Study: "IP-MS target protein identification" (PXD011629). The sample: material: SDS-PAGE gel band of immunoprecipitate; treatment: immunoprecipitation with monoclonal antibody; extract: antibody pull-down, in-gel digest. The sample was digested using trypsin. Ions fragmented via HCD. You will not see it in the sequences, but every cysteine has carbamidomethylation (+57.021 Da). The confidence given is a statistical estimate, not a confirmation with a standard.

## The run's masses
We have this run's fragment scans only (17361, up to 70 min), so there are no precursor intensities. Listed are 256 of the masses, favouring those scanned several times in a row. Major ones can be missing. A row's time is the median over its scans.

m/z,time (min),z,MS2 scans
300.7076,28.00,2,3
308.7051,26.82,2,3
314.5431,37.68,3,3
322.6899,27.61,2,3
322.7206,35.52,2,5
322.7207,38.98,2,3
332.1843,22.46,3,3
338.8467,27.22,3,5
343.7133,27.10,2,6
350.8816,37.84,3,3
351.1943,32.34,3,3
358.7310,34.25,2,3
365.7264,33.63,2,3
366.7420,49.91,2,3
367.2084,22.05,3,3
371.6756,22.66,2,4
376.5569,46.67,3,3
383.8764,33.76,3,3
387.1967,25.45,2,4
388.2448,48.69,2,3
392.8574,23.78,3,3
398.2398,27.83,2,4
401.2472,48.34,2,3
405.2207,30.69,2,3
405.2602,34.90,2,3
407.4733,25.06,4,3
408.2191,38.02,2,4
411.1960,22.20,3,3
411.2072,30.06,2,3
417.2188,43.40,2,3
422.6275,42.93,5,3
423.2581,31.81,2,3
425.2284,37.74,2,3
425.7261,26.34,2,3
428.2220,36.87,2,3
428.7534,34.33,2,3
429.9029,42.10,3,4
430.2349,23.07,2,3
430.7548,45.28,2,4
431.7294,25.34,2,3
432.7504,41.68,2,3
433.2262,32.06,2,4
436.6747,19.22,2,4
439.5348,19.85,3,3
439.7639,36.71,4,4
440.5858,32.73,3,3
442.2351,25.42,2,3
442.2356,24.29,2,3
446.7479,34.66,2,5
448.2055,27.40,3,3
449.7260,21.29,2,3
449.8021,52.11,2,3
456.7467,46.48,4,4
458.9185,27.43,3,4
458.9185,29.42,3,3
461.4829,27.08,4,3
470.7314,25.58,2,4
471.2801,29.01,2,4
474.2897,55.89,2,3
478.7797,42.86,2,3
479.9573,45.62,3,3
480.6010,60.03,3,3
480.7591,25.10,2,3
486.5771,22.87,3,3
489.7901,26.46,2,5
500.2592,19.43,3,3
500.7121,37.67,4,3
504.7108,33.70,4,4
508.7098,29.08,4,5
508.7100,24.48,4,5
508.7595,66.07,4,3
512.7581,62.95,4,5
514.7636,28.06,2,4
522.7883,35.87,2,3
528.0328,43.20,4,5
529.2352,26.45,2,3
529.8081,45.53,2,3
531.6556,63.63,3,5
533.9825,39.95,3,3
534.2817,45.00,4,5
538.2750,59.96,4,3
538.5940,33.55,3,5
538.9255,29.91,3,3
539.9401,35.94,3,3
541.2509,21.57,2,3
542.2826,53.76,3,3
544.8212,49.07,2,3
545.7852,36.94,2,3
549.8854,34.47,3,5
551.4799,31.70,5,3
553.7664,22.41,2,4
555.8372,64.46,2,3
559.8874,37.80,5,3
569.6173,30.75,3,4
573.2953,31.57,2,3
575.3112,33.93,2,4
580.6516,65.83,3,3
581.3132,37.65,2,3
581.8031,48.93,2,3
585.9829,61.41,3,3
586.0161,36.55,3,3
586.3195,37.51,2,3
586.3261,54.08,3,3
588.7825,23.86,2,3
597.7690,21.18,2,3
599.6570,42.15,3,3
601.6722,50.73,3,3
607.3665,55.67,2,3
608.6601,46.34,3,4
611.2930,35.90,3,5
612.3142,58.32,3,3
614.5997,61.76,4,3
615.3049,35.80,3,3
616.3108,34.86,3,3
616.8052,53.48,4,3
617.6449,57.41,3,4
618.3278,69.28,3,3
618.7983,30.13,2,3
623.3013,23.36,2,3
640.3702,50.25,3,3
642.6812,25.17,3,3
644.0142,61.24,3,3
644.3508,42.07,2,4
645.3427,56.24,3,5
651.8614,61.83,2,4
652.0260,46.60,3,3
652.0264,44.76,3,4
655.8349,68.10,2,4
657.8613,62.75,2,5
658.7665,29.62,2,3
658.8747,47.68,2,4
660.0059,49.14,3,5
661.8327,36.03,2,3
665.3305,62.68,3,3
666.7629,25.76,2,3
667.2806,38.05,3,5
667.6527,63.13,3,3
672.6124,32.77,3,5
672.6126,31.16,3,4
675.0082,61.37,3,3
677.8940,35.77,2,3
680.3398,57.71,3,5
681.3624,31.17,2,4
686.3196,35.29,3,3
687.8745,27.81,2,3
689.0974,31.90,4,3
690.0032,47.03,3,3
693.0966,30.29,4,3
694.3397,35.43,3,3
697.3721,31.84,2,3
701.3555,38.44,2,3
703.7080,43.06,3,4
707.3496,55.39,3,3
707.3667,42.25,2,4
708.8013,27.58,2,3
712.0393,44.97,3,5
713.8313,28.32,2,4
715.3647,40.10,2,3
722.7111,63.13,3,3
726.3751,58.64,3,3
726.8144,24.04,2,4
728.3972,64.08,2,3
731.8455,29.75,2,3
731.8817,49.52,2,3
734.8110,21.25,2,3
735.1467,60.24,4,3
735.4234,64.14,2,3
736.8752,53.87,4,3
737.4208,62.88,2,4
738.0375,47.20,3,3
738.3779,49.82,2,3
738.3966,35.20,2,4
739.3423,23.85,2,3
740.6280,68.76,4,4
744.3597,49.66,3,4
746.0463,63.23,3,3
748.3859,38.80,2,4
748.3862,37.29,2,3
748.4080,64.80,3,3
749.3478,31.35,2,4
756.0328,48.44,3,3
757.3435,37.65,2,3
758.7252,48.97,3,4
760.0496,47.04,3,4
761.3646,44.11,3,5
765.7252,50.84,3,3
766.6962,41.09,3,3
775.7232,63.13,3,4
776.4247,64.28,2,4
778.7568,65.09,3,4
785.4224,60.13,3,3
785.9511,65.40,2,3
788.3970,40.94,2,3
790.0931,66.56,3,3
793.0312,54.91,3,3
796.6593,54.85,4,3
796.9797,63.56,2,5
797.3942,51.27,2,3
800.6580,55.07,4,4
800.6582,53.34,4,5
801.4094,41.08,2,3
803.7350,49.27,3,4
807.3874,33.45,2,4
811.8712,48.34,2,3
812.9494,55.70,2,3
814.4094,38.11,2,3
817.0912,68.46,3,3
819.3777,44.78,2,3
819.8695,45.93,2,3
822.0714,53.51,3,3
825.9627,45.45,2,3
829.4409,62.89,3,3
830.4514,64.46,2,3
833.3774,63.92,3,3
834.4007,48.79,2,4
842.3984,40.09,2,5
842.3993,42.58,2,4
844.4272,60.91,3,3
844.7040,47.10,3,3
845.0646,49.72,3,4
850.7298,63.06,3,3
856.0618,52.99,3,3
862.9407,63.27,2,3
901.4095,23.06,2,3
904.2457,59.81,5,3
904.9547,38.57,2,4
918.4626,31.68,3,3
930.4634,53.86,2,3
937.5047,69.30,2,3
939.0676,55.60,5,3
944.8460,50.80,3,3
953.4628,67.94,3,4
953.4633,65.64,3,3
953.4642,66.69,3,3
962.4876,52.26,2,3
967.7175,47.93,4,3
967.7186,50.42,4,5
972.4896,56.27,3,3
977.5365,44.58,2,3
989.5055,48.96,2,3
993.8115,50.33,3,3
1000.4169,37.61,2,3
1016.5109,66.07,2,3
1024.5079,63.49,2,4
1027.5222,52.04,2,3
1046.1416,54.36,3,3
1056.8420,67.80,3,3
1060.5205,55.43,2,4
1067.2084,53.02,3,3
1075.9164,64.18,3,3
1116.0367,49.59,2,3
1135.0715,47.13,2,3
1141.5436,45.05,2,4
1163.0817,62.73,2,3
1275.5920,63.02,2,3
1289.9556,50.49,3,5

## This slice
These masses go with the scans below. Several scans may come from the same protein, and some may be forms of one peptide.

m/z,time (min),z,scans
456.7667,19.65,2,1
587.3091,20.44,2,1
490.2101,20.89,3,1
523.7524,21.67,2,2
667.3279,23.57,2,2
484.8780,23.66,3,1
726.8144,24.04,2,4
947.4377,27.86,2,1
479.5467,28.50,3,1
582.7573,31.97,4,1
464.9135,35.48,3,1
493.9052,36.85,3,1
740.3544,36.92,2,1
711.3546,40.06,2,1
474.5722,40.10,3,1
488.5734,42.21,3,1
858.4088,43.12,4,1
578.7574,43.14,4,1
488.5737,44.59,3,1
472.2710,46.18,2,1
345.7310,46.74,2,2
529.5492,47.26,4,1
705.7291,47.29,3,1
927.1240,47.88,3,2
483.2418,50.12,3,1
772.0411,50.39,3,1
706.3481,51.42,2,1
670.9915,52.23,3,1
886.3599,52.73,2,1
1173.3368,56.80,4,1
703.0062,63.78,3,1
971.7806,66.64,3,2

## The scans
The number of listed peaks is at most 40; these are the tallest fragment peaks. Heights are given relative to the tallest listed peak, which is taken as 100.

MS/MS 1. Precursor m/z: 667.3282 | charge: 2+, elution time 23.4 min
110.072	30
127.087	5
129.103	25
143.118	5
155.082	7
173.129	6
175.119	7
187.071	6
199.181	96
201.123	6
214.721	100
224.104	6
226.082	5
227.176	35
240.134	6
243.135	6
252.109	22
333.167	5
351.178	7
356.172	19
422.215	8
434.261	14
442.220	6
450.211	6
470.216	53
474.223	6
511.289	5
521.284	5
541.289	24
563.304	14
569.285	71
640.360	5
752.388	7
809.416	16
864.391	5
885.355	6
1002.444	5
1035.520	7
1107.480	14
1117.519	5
What it could be:
1. IIENGEN[Deamidated]EKTVS (70%)
2. IIEN[Deamidated]GENEKTVS (10%)
Annotated peaks for the first candidate: [(199.181, "a2"), (227.176, "b2"), (434.261, "y4"), (474.223, "internal N[Deamidated]EKT"), (563.304, "y5"), (864.391, "y8"), (1107.480, "y10")]

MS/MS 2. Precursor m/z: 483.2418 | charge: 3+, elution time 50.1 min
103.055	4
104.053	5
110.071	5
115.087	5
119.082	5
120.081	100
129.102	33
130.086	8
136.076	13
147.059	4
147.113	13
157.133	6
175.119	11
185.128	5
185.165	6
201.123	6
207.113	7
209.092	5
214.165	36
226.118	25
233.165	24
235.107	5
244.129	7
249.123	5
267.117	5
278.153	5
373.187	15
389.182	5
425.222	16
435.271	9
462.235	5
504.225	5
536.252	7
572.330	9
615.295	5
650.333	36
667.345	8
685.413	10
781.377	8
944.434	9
What it could be:
1. FLDKYMPQFMK (99%)
Annotated peaks: [(104.053, "imm(M)"), (120.081, "imm(F)"), (129.102, "y1-H2O"), (130.086, "y1-NH3"), (136.076, "imm(Y)"), (147.113, "y1"), (226.118, "internal PQ"), (233.165, "a2"), (244.129, "b4-NH3²⁺"), (278.153, "y2"), (373.187, "internal PQF"), (425.222, "y3"), (504.225, "internal MPQF"), (536.252, "y4-NH3"), (650.333, "y5"), (667.345, "b5"), (781.377, "y6"), (944.434, "y7")]

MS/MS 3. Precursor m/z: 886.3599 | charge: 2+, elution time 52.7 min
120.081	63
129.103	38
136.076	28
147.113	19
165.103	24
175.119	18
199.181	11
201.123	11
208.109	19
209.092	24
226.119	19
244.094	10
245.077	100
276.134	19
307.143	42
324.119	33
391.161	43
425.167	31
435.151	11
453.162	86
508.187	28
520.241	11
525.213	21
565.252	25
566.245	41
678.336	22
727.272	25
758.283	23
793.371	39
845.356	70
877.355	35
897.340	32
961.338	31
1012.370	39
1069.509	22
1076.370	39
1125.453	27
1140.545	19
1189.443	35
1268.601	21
What it could be:
1. QPDELLDSM[Oxidation]SDW[Dioxidation]CK (90%)
Annotated peaks: [(129.103, "y1-H2O"), (147.113, "y1"), (208.109, "b2-H2O"), (209.092, "b2-NH3"), (226.119, "b2"), (245.077, "internal DE"), (307.143, "y2"), (324.119, "b3-NH3"), (453.162, "b4-NH3"), (508.187, "y3-NH3"), (525.213, "y3"), (566.245, "b5-NH3"), (727.272, "y5"), (793.371, "b7-H2O"), (877.355, "parent-H2O²⁺"), (897.340, "y7-CH4SO"), (961.338, "y7"), (1012.370, "y8-CH4SO"), (1076.370, "y8"), (1125.453, "y9-CH4SO"), (1189.443, "y9")]

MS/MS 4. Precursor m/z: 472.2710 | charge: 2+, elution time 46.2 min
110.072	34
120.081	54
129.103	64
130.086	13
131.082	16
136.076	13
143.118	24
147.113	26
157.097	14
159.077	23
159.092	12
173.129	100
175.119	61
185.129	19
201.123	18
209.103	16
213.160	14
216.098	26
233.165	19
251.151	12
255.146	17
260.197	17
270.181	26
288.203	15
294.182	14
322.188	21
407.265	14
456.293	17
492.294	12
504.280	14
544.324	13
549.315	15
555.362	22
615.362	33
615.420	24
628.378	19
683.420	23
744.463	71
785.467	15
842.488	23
What it could be: not identified

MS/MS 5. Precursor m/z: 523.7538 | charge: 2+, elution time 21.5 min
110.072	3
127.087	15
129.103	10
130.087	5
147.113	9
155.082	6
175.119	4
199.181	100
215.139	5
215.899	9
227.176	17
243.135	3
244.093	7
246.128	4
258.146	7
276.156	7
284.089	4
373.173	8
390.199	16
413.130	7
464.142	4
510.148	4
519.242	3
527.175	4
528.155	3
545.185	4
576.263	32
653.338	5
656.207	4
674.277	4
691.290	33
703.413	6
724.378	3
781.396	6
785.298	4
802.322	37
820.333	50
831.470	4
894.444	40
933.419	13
What it could be:
1. IIEN[Deamidated]GENEK (99%)
Annotated peaks: [(129.103, "y1-H2O"), (130.087, "y1-NH3"), (147.113, "y1"), (199.181, "a2"), (215.139, "internal IE-CO"), (227.176, "b2"), (243.135, "internal IE"), (244.093, "internal EN"), (258.146, "y2-H2O"), (276.156, "y2"), (373.173, "y3-NH3"), (390.199, "y3"), (519.242, "y4"), (576.263, "y5"), (691.290, "y6"), (802.322, "y7-H2O"), (820.333, "y7"), (933.419, "y8")]

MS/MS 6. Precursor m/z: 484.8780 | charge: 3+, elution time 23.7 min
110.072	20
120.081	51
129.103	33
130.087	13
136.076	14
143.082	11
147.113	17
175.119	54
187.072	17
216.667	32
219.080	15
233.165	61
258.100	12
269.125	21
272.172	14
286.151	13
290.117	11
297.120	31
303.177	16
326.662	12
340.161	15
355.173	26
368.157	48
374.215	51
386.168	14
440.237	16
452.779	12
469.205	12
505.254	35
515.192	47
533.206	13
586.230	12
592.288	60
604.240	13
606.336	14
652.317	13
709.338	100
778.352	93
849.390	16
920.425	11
What it could be:
1. EGGAAM[Oxidation]AAGESMAQR (99%)
Annotated peaks: [(143.082, "internal AA"), (175.119, "y1"), (187.072, "b2"), (219.080, "internal AM[Oxidation]"), (286.151, "y2-NH3"), (290.117, "internal AAM[Oxidation]"), (297.120, "b4-H2O"), (303.177, "y2"), (368.157, "b5-H2O"), (374.215, "y3"), (386.168, "b5"), (469.205, "b6-CH4SO"), (505.254, "y4"), (515.192, "b6-H2O"), (533.206, "b6"), (586.230, "b7-H2O"), (592.288, "y5"), (604.240, "b7"), (778.352, "y7"), (849.390, "y8"), (920.425, "y9")]

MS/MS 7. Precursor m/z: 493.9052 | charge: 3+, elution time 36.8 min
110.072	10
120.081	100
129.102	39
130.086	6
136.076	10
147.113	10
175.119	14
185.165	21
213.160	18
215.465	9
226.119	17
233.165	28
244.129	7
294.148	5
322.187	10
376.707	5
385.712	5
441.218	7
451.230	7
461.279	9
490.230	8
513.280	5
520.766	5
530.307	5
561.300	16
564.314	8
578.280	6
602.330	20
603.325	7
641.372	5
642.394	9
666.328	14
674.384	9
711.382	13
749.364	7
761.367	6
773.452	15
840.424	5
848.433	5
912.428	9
What it could be:
1. FLDKYM[Oxidation]PQFM[Oxidation]K (90%)
Annotated peaks: [(120.081, "imm(F)"), (129.102, "y1-H2O"), (130.086, "y1-NH3"), (136.076, "imm(Y)"), (147.113, "y1"), (233.165, "a2"), (244.129, "b4-NH3²⁺"), (294.148, "y2"), (441.218, "y3"), (602.330, "y5-CH4SO"), (666.328, "y5"), (749.364, "y6-CH4SO"), (912.428, "y7-CH4SO")]
Probable co-eluting peptide: LRENKEFLEFR (3+, m/z 494.27): y1 175.119, y2 322.187, y3 451.230, b4 513.280, y4 564.314, b5 641.372, y5 711.382, y6 840.424

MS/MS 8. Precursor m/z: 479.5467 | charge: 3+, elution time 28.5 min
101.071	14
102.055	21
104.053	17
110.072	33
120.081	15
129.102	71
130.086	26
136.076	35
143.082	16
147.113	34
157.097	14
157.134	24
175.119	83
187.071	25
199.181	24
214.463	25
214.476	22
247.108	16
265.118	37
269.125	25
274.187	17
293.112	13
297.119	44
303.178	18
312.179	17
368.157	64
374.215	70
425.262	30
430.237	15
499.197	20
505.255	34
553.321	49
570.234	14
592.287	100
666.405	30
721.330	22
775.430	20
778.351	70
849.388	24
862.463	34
Against scan 6, the neutral mass is about 15.99 Da lighter. The peaks in common include that scan's b2, y1, y2, y3, y4, y5, y7 and y8.
What it could be:
1. EGGAAMAAGESMAQR (99%)
Annotated peaks: [(101.071, "imm(Q)"), (102.055, "a1"), (104.053, "imm(M)"), (143.082, "internal AA"), (175.119, "y1"), (187.071, "b2"), (297.119, "b4-H2O"), (303.178, "y2"), (368.157, "b5-H2O"), (374.215, "y3"), (499.197, "b6-H2O"), (505.255, "y4"), (570.234, "b7-H2O"), (592.287, "y5"), (721.330, "y6"), (778.351, "y7"), (849.388, "y8")]

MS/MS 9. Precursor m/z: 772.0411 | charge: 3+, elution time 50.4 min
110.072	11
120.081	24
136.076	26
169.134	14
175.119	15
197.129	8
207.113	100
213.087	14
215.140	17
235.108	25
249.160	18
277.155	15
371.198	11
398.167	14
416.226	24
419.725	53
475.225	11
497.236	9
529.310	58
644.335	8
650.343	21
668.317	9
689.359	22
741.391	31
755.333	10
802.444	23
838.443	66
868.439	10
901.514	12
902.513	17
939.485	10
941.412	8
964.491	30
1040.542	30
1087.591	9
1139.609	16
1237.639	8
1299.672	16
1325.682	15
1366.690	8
What it could be:
1. SFSTGSDLGHWVTTPPDIPGSR (99%)
Annotated peaks: [(110.072, "imm(H)"), (120.081, "imm(F)"), (175.119, "y1"), (207.113, "a2"), (213.087, "internal PD"), (235.108, "b2"), (371.198, "y7²⁺"), (416.226, "y4"), (419.725, "y8²⁺"), (529.310, "y5"), (644.335, "y6"), (741.391, "y7"), (838.443, "y8"), (939.485, "y9"), (1040.542, "y10"), (1139.609, "y11"), (1325.682, "y12")]

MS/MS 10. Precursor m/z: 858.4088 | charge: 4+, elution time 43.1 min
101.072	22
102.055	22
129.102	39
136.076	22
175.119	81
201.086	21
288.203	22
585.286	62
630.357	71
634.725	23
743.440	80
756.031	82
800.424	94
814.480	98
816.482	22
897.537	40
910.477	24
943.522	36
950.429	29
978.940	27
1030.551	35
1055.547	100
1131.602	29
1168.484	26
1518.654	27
What it could be:
1. KAVLASM[Oxidation]DNENM[Oxidation]HTPDIGGQGTTSEAIQDVIR (90%)
Annotated peaks: [(101.072, "imm(Q)"), (102.055, "imm(E)"), (175.119, "y1"), (201.086, "internal EA"), (288.203, "y2"), (630.357, "y5"), (743.440, "y6"), (814.480, "y7"), (943.522, "y8"), (950.429, "b17²⁺"), (978.940, "b18²⁺"), (1030.551, "y9"), (1131.602, "y10")]

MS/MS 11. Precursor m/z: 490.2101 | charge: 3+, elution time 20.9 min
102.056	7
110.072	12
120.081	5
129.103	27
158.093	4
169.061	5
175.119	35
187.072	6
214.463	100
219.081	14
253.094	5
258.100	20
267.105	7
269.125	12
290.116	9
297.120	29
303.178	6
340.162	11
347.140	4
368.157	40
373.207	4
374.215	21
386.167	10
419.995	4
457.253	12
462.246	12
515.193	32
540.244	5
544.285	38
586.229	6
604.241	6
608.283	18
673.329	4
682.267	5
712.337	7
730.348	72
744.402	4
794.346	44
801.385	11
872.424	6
Against scan 6, the neutral mass is about 16.00 Da heavier. The peaks in common include scan 6's b2, b5, b7, y1, y2 and y3. Shifted by that mass: that scan's y5 to 608.283, y7 to 794.346.
What it could be:
1. EGGAAM[Oxidation]AAGESM[Oxidation]AQR (99%)
Annotated peaks: [(102.056, "a1"), (158.093, "y1-NH3"), (169.061, "b2-H2O"), (175.119, "y1"), (187.072, "b2"), (290.116, "internal AAM[Oxidation]"), (297.120, "b4-H2O"), (303.178, "y2"), (347.140, "internal M[Oxidation]AQ"), (368.157, "b5-H2O"), (374.215, "y3"), (386.167, "b5"), (457.253, "y4-CH4SO"), (515.193, "b6-H2O"), (540.244, "b7-CH4SO"), (544.285, "y5-CH4SO"), (586.229, "b7-H2O"), (604.241, "b7"), (608.283, "y5"), (673.329, "y6-CH4SO"), (730.348, "y7-CH4SO"), (794.346, "y7"), (801.385, "y8-CH4SO"), (872.424, "y9-CH4SO")]

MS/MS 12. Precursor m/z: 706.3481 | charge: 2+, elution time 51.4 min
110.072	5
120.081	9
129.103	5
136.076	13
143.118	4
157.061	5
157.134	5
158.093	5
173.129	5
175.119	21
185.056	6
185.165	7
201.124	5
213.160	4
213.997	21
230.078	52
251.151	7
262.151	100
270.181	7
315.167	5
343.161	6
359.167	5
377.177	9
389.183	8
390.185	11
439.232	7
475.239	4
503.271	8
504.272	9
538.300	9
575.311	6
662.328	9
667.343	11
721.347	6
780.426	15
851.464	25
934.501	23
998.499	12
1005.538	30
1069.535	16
What it could be:
1. NDIVDLKEM[Oxidation]YR (90%)
Annotated peaks: [(136.076, "imm(Y)"), (158.093, "y1-NH3"), (175.119, "y1"), (230.078, "b2"), (315.167, "a3"), (343.161, "b3"), (780.426, "b7-H2O"), (1005.538, "y8-CH4SO"), (1069.535, "y8")]

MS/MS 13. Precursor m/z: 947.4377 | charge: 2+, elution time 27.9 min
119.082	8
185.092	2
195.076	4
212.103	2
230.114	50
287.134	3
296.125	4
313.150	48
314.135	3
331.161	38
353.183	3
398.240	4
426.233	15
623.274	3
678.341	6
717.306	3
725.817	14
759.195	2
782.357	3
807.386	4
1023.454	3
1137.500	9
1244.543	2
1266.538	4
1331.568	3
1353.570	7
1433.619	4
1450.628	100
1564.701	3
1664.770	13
What it could be: no reliable match

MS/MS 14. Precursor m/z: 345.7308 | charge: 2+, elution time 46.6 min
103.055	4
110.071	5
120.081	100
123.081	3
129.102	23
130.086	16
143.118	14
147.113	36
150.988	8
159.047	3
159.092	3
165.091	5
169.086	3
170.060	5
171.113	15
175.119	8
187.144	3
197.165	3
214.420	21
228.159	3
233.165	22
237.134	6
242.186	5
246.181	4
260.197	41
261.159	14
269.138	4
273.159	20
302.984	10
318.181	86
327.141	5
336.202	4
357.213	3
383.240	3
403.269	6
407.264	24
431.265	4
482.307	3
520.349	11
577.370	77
What it could be: unknown

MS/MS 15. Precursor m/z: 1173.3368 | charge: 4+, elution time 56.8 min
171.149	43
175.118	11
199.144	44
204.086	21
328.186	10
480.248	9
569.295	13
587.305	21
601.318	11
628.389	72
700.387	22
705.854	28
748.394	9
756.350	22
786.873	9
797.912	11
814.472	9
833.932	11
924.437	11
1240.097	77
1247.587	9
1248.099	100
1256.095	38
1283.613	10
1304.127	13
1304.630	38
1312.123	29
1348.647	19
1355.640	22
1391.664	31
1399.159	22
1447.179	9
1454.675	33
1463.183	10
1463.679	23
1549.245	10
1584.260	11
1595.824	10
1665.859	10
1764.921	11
What it could be: no confident match

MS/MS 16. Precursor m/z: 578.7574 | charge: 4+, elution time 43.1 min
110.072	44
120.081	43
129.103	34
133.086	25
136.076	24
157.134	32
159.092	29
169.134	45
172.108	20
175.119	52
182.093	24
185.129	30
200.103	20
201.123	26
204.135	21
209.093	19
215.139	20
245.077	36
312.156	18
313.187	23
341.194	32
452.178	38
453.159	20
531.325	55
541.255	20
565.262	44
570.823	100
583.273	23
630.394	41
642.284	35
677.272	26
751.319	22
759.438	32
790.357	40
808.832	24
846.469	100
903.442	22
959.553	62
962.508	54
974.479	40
What it could be:
1. QPDELLDSMSDWCKEHHGK (90%)
Annotated peaks: [(110.072, "imm(H)"), (129.103, "y1-H2O"), (159.092, "imm(W)"), (204.135, "y2"), (209.093, "b2-NH3"), (341.194, "y3"), (452.178, "b4-H2O"), (453.159, "b4-NH3"), (541.255, "y8²⁺"), (565.262, "b5-H2O"), (583.273, "b5"), (642.284, "y10²⁺"), (751.319, "y12²⁺"), (808.832, "y13²⁺")]

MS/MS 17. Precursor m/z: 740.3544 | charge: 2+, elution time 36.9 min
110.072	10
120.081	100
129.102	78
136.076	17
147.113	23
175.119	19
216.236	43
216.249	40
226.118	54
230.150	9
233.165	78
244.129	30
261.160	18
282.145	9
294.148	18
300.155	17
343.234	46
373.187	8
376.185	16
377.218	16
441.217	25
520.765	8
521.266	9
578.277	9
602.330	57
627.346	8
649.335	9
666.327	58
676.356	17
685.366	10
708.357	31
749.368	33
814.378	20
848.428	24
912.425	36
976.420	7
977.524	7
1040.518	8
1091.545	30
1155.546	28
Same neutral mass as scan 7, at another charge and at about the same time. Recurring here: that scan's y1, y2, y3 and y5.
What it could be:
1. FLDKYM[Oxidation]PQFM[Oxidation]K (99%)
Annotated peaks: [(120.081, "imm(F)"), (129.102, "y1-H2O"), (136.076, "imm(Y)"), (147.113, "y1"), (230.150, "y2-CH4SO"), (233.165, "a2"), (261.160, "b2"), (294.148, "y2"), (373.187, "internal PQF"), (376.185, "b3"), (377.218, "y3-CH4SO"), (441.217, "y3"), (602.330, "y5-CH4SO"), (649.335, "b5-H2O"), (666.327, "y5"), (708.357, "parent-CH4SO²⁺"), (749.368, "y6-CH4SO"), (814.378, "b6"), (912.425, "y7-CH4SO"), (976.420, "y7"), (1040.518, "y8-CH4SO"), (1155.546, "y9-CH4SO")]

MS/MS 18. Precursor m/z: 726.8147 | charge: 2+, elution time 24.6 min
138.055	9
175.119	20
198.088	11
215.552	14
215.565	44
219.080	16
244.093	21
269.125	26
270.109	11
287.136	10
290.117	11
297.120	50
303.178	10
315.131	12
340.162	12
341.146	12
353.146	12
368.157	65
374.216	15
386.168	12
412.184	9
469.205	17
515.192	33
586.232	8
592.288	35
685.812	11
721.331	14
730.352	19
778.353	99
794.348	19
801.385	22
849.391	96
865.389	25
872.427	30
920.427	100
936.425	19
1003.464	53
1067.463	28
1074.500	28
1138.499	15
Same neutral mass as scan 6, in a different charge state. Recurring here: that scan's b5, y1, y2, y3, y5, y7, y8 and y9.
What it could be:
1. EGGAAM[Oxidation]AAGESMAQR (99%)
Annotated peaks: [(175.119, "y1"), (219.080, "internal AM[Oxidation]"), (244.093, "b3"), (287.136, "a4"), (290.117, "internal AAM[Oxidation]"), (297.120, "b4-H2O"), (303.178, "y2"), (315.131, "b4"), (368.157, "b5-H2O"), (374.216, "y3"), (386.168, "b5"), (469.205, "b6-CH4SO"), (515.192, "b6-H2O"), (586.232, "b7-H2O"), (592.288, "y5"), (721.331, "y6"), (778.353, "y7"), (849.391, "y8"), (920.427, "y9"), (1003.464, "y10-CH4SO"), (1067.463, "y10"), (1074.500, "y11-CH4SO"), (1138.499, "y11")]

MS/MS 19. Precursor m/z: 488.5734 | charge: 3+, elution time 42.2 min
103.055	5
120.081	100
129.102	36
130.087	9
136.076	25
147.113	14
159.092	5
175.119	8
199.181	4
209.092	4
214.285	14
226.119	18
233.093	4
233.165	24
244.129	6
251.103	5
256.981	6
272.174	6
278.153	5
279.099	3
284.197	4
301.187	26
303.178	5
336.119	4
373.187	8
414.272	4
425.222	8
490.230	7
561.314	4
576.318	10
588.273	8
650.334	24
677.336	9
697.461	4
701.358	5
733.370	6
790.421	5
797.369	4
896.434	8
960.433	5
Compared with scan 7, the neutral mass is about 16.00 Da lighter. Recurring here: scan 7's y1. Shifted by that mass: that scan's y2 to 278.153, y3 to 425.222, y5 to 650.334.
What it could be:
1. FLDKYM[Oxidation]PQFMK (99%)
Annotated peaks: [(120.081, "imm(F)"), (129.102, "y1-H2O"), (130.087, "y1-NH3"), (136.076, "imm(Y)"), (147.113, "y1"), (226.119, "internal PQ"), (233.165, "a2"), (244.129, "b4-NH3²⁺"), (278.153, "y2"), (373.187, "internal PQF"), (425.222, "y3"), (650.334, "y5"), (733.370, "y6-CH4SO"), (797.369, "y6"), (896.434, "y7-CH4SO"), (960.433, "y7")]

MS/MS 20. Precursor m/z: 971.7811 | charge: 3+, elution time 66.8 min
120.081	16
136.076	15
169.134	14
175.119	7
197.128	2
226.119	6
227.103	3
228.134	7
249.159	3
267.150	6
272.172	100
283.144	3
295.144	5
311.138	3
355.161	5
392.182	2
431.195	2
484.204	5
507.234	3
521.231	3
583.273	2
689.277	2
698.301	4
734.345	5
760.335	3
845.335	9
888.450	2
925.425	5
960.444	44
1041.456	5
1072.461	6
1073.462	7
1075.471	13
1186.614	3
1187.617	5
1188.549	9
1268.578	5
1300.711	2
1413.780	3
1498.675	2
What it could be:
1. LNPQEEVDM[Oxidation]PVFFYIDPEFAEDPR (90%)
Annotated peaks: [(120.081, "imm(F)"), (136.076, "imm(Y)"), (169.134, "internal PV-CO"), (175.119, "y1"), (197.128, "internal PV"), (226.119, "internal PQ"), (227.103, "internal PE"), (228.134, "b2"), (267.150, "internal FF-CO"), (272.172, "y2"), (283.144, "internal FY-CO"), (295.144, "internal FF"), (311.138, "internal FY"), (355.161, "internal PQE"), (392.182, "internal YID"), (484.204, "internal PQEE"), (583.273, "internal PQEEV"), (689.277, "internal PEFAED"), (698.301, "internal PQEEVD"), (734.345, "y6"), (925.425, "b8"), (960.444, "y8"), (1072.461, "b9"), (1073.462, "b9 13C"), (1075.471, "y9"), (1188.549, "y10"), (1268.578, "b11"), (1498.675, "y12")]

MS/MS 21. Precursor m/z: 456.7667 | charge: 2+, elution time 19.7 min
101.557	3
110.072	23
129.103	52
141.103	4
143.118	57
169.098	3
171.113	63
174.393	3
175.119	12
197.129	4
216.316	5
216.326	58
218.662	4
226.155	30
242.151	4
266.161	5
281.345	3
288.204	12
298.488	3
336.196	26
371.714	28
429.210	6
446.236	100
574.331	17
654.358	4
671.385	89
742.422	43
What it could be:
1. AVAPKPSSR (99%)
Annotated peaks: [(141.103, "internal AP-CO"), (143.118, "a2"), (169.098, "internal AP"), (171.113, "b2"), (175.119, "y1"), (226.155, "internal PK"), (242.151, "b3"), (336.196, "y6²⁺"), (371.714, "y7²⁺"), (429.210, "y4-NH3"), (446.236, "y4"), (574.331, "y5"), (654.358, "y6-NH3"), (671.385, "y6"), (742.422, "y7")]

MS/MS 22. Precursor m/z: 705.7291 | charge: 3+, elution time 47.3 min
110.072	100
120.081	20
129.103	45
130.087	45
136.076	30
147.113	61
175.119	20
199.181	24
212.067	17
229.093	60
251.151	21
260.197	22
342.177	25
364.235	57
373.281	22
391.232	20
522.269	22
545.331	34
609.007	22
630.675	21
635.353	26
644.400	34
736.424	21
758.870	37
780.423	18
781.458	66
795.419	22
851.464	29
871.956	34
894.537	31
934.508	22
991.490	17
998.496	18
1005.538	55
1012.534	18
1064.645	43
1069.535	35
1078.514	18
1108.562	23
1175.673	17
What it could be:
1. ILHGGM[Oxidation]VAQQGLLHVGDIIK (99%)
Annotated peaks: [(110.072, "imm(H)"), (129.103, "y1-H2O"), (130.087, "y1-NH3"), (147.113, "y1"), (199.181, "a2"), (251.151, "internal LH"), (260.197, "y2"), (364.235, "b3"), (373.281, "y3"), (391.232, "y7²⁺"), (545.331, "y5"), (644.400, "y6"), (781.458, "y7"), (795.419, "b8"), (871.956, "b17²⁺"), (894.537, "y8"), (1064.645, "y10"), (1108.562, "b11"), (1175.673, "y11-NH3")]
Probable co-eluting peptide: NNIAM[Oxidation]ALEVTYR (2+, m/z 705.86): y1 175.119, b2 229.093, b3 342.177, y6 780.423, y7 851.464, y8 998.496, y9 1069.535

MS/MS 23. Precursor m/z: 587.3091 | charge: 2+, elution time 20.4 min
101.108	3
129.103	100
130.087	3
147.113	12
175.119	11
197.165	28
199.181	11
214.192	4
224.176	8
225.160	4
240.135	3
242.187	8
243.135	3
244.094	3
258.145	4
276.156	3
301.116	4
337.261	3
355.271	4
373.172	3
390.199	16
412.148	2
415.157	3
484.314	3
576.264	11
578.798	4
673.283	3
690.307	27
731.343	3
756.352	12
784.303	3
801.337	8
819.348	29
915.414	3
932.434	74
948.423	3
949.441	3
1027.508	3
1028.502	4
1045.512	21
Against scan 5, the neutral mass is about 127.11 Da heavier. Recurring here: that scan's y1, y2, y3 and y5.
What it could be:
1. KIIENGENEK (99%)
Annotated peaks: [(101.108, "a1"), (129.103, "y1-H2O"), (130.087, "y1-NH3"), (147.113, "y1"), (214.192, "a2"), (224.176, "b2-H2O"), (225.160, "b2-NH3"), (242.187, "b2"), (243.135, "internal IE"), (244.094, "internal EN"), (258.145, "y2-H2O"), (276.156, "y2"), (301.116, "internal ENG"), (337.261, "b3-H2O"), (355.271, "b3"), (373.172, "y3-NH3"), (390.199, "y3"), (415.157, "internal NGEN"), (484.314, "b4"), (576.264, "y5"), (578.798, "parent-NH3²⁺"), (673.283, "y6-NH3"), (690.307, "y6"), (801.337, "y7-H2O"), (819.348, "y7"), (915.414, "y8-NH3"), (932.434, "y8"), (1027.508, "b9"), (1045.512, "y9")]

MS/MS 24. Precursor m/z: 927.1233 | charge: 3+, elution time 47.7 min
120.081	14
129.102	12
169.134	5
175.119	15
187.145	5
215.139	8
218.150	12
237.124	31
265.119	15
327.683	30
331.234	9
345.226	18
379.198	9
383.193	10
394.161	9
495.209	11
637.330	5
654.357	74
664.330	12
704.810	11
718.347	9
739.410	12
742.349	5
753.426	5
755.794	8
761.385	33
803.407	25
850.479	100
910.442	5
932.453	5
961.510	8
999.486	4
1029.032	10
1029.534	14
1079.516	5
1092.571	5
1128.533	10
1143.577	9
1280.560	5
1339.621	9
What it could be:
1. TYETPPPSPGLDPTFSNQPVPPDAVR (90%)
Annotated peaks: [(120.081, "imm(F)"), (175.119, "y1"), (237.124, "a2"), (265.119, "b2"), (327.683, "y6²⁺"), (345.226, "y3"), (379.198, "internal PPPS"), (383.193, "internal PGLD"), (394.161, "b3"), (495.209, "b4"), (637.330, "y6-NH3"), (654.357, "y6"), (753.426, "y7"), (850.479, "y8"), (961.510, "y9-NH3"), (1092.571, "y10")]

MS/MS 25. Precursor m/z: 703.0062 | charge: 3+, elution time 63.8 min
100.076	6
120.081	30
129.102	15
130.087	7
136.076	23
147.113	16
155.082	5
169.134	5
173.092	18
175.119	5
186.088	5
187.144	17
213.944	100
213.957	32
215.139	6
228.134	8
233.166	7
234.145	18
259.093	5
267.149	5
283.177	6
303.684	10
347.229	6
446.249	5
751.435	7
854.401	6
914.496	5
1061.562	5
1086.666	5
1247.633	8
What it could be:
1. ATLNAEEMADFYKEFLSK (99%)
Annotated peaks: [(120.081, "imm(F)"), (129.102, "y1-H2O"), (130.087, "y1-NH3"), (136.076, "imm(Y)"), (147.113, "y1"), (155.082, "b2-H2O"), (173.092, "b2"), (234.145, "y2"), (347.229, "y3"), (751.435, "y6"), (854.401, "y14²⁺"), (914.496, "y7"), (1061.562, "y8"), (1247.633, "y10")]

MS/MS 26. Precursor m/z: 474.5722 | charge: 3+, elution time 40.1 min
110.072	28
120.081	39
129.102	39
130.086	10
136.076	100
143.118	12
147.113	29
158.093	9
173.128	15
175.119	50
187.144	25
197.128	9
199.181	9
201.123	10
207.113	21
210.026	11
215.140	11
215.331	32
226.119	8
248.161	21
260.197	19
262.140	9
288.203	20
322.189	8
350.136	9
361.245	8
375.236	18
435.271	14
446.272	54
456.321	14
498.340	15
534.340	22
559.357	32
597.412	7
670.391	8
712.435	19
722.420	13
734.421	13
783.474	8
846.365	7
What it could be:
1. QQQDEAYLASLR (99%)
Annotated peaks: [(136.076, "imm(Y)"), (158.093, "y1-NH3"), (175.119, "y1"), (288.203, "y2"), (375.236, "y3"), (446.272, "y4"), (559.357, "y5"), (722.420, "y6")]

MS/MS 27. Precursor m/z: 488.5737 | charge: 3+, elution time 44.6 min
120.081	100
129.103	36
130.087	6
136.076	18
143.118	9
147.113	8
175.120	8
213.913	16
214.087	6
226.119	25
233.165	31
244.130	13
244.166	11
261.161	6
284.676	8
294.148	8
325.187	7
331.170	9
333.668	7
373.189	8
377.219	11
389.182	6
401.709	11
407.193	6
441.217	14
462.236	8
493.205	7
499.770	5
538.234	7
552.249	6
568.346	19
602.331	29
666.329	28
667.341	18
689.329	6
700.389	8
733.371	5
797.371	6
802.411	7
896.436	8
Against scan 7, the neutral mass is about 15.99 Da lighter. Recurring here: that scan's y1, y2, y3 and y5.
What it could be:
1. FLDKYMPQFM[Oxidation]K (99%)
Annotated peaks: [(120.081, "imm(F)"), (129.103, "y1-H2O"), (130.087, "y1-NH3"), (136.076, "imm(Y)"), (147.113, "y1"), (226.119, "internal PQ"), (233.165, "a2"), (244.130, "b4-NH3²⁺"), (261.161, "b2"), (294.148, "y2"), (333.668, "y5²⁺"), (373.189, "internal PQF"), (377.219, "y3-CH4SO"), (407.193, "internal DKY"), (441.217, "y3"), (538.234, "internal DKYM"), (552.249, "y4-NH3"), (602.331, "y5-CH4SO"), (666.329, "y5"), (667.341, "b5"), (733.371, "y6-CH4SO"), (797.371, "y6"), (896.436, "y7-CH4SO")]

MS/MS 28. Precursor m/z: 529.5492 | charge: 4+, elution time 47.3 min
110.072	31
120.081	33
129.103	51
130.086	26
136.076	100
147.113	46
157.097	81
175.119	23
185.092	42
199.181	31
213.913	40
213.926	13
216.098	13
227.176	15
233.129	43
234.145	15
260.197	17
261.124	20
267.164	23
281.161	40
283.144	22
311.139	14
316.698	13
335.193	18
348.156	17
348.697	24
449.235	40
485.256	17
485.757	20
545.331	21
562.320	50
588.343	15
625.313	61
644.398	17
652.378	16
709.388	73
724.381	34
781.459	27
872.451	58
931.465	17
The same neutral mass as scan 22, in a different charge state and at about the same time. Shared peaks include that scan's y1, y2, y5, y6 and y7.
What it could be:
1. ILHGGM[Oxidation]VAQQGLLHVGDIIK (90%)
Annotated peaks: [(110.072, "imm(H)"), (129.103, "y1-H2O"), (130.086, "y1-NH3"), (147.113, "y1"), (199.181, "a2"), (227.176, "b2"), (260.197, "y2"), (545.331, "y5"), (588.343, "y11-NH3²⁺"), (625.313, "b6"), (644.398, "y6"), (652.378, "y12-NH3²⁺"), (724.381, "b7"), (781.459, "y7")]

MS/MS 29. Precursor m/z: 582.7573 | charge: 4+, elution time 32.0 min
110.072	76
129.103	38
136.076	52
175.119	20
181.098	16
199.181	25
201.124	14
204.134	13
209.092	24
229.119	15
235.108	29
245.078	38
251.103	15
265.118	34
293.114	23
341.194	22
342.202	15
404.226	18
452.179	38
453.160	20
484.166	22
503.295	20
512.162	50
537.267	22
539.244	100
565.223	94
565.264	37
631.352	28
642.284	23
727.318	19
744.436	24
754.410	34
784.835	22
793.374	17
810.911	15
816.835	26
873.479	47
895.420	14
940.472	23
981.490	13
Against scan 16, the neutral mass is about 16.00 Da heavier. Shared peaks include that scan's y2, y3 and y10²⁺. Shifted by that mass, divided by the ion's charge: that scan's y13²⁺ to 816.835.
What it could be:
1. QPDELLDSM[Oxidation]SDWCKEHHGK (90%)
Annotated peaks: [(110.072, "imm(H)"), (129.103, "y1-H2O"), (204.134, "y2"), (209.092, "b2-NH3"), (341.194, "y3"), (342.202, "internal LLD"), (452.179, "b4-H2O"), (453.160, "b4-NH3"), (565.264, "b5-H2O"), (642.284, "y10²⁺"), (784.835, "y13-CH4SO²⁺"), (793.374, "b7-H2O"), (816.835, "y13²⁺"), (895.420, "y7")]

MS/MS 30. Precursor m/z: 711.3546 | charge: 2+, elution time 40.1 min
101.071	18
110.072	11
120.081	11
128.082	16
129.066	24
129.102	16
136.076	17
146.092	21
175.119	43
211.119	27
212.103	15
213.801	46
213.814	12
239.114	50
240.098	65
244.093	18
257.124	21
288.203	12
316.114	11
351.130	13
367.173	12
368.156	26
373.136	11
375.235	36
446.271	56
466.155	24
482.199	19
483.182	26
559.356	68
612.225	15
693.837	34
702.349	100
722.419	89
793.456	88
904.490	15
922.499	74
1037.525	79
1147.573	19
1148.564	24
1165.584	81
Same neutral mass as scan 26, in a different charge state and at about the same time. Recurring here: scan 26's y1, y2, y3, y4, y5 and y6.
What it could be:
1. QQQDEAYLASLR (99%)
Annotated peaks: [(101.071, "a1"), (136.076, "imm(Y)"), (175.119, "y1"), (239.114, "b2-H2O"), (240.098, "b2-NH3"), (244.093, "internal QD"), (257.124, "b2"), (288.203, "y2"), (316.114, "internal DEA"), (367.173, "b3-H2O"), (368.156, "b3-NH3"), (373.136, "internal QDE"), (375.235, "y3"), (446.271, "y4"), (482.199, "b4-H2O"), (483.182, "b4-NH3"), (559.356, "y5"), (612.225, "b5-NH3"), (702.349, "parent-H2O²⁺"), (722.419, "y6"), (793.456, "y7"), (904.490, "y8-H2O"), (922.499, "y8"), (1037.525, "y9"), (1147.573, "y10-H2O"), (1148.564, "y10-NH3"), (1165.584, "y10")]

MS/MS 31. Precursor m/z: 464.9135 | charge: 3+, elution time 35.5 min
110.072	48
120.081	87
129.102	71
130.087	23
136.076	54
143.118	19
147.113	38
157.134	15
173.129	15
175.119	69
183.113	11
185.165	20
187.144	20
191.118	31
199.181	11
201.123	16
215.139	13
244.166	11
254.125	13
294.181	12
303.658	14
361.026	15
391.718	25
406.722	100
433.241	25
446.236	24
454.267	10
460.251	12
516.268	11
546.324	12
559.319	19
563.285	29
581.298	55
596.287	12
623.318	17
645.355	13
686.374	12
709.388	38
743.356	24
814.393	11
What it could be: none found

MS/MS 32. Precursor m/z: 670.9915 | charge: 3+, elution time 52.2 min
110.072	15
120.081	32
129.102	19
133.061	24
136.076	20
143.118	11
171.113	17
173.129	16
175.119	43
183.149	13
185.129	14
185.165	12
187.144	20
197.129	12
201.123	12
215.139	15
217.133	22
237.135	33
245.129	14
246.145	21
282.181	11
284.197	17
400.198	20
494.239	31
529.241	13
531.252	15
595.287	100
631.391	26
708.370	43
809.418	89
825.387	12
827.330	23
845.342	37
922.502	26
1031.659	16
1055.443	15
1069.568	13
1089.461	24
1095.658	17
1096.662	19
What it could be:
1. VHYENN[Deamidated]SPFLTITSMTR (50%)
2. VHYEN[Deamidated]NSPFLTITSMTR (45%)
Annotated peaks for the first candidate: [(110.072, "imm(H)"), (120.081, "imm(F)"), (136.076, "imm(Y)"), (175.119, "y1"), (187.144, "internal LT-CO"), (197.129, "internal LT-H2O"), (215.139, "internal LT"), (217.133, "internal PF-CO"), (237.135, "b2"), (245.129, "internal PF"), (400.198, "b3"), (494.239, "y4"), (529.241, "b4"), (595.287, "y5"), (708.370, "y6"), (809.418, "y7"), (827.330, "b7-H2O"), (845.342, "b7"), (922.502, "y8"), (1069.568, "y9"), (1089.461, "b9")]

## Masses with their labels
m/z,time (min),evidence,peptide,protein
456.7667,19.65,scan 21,AVAPKPSSR,NDUFS7
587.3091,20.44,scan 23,KIIENGENEK,REXO2
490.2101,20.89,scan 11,EGGAAM[Oxidation]AAGESM[Oxidation]AQR,REXO2
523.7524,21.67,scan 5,IIEN[Deamidated]GENEK,REXO2
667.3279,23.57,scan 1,IIENGEN[Deamidated]EKTVS (uncertain),"REXO2, if the peptide is right"
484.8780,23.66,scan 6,EGGAAM[Oxidation]AAGESMAQR,REXO2
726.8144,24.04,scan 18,EGGAAM[Oxidation]AAGESMAQR,REXO2
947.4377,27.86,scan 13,not assigned,-
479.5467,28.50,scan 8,EGGAAMAAGESMAQR,REXO2
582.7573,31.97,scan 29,QPDELLDSM[Oxidation]SDWCKEHHGK,REXO2
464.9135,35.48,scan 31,not assigned,-
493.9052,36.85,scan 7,FLDKYM[Oxidation]PQFM[Oxidation]K,REXO2
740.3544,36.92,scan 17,FLDKYM[Oxidation]PQFM[Oxidation]K,REXO2
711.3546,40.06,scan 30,QQQDEAYLASLR,FAF2
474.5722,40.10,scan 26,QQQDEAYLASLR,FAF2
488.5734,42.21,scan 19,FLDKYM[Oxidation]PQFMK,REXO2
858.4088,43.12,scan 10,KAVLASM[Oxidation]DNENM[Oxidation]HTPDIGGQGTTSEAIQDVIR,IDH3G
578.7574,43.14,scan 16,QPDELLDSMSDWCKEHHGK,REXO2
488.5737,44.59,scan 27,FLDKYMPQFM[Oxidation]K,REXO2
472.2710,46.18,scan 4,not assigned,-
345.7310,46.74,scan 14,not assigned,-
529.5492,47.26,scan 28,ILHGGM[Oxidation]VAQQGLLHVGDIIK,MPP2
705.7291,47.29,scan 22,ILHGGM[Oxidation]VAQQGLLHVGDIIK,MPP2
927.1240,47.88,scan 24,TYETPPPSPGLDPTFSNQPVPPDAVR,MPP2
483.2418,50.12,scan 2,FLDKYMPQFMK,REXO2
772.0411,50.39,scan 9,SFSTGSDLGHWVTTPPDIPGSR,SLC25A46
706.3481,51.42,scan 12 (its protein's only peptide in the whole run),NDIVDLKEM[Oxidation]YR,Golgin candidate 5 (A0A1D6MC95) (rests on one peptide)
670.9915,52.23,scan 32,VHYENN[Deamidated]SPFLTITSMTR (site uncertain),RPN1
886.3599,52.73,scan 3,QPDELLDSM[Oxidation]SDW[Dioxidation]CK,REXO2
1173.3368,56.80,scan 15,not assigned,-
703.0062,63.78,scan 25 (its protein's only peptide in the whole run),ATLNAEEMADFYKEFLSK,COA8 (rests on one peptide)
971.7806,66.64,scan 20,LNPQEEVDM[Oxidation]PVFFYIDPEFAEDPR,COX11

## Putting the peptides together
- Scans 2, 3, 5, 6, 7, 8, 11, 16, 17, 18, 19, 23, 27 and 29: 6 peptides of Oligoribonuclease, mitochondrial (REXO2, Q9Y3B8, Homo sapiens). These scans cover residues 28-42, 85-103, 150-160 and 225-234 of its 237 residues. Scan 1 may belong here too.
- Scans 22, 24 and 28: 2 peptides of MAGUK p55 subfamily member 2 (MPP2, Q14168, Homo sapiens). These scans cover residues 138-163 and 191-210 of its 576 residues.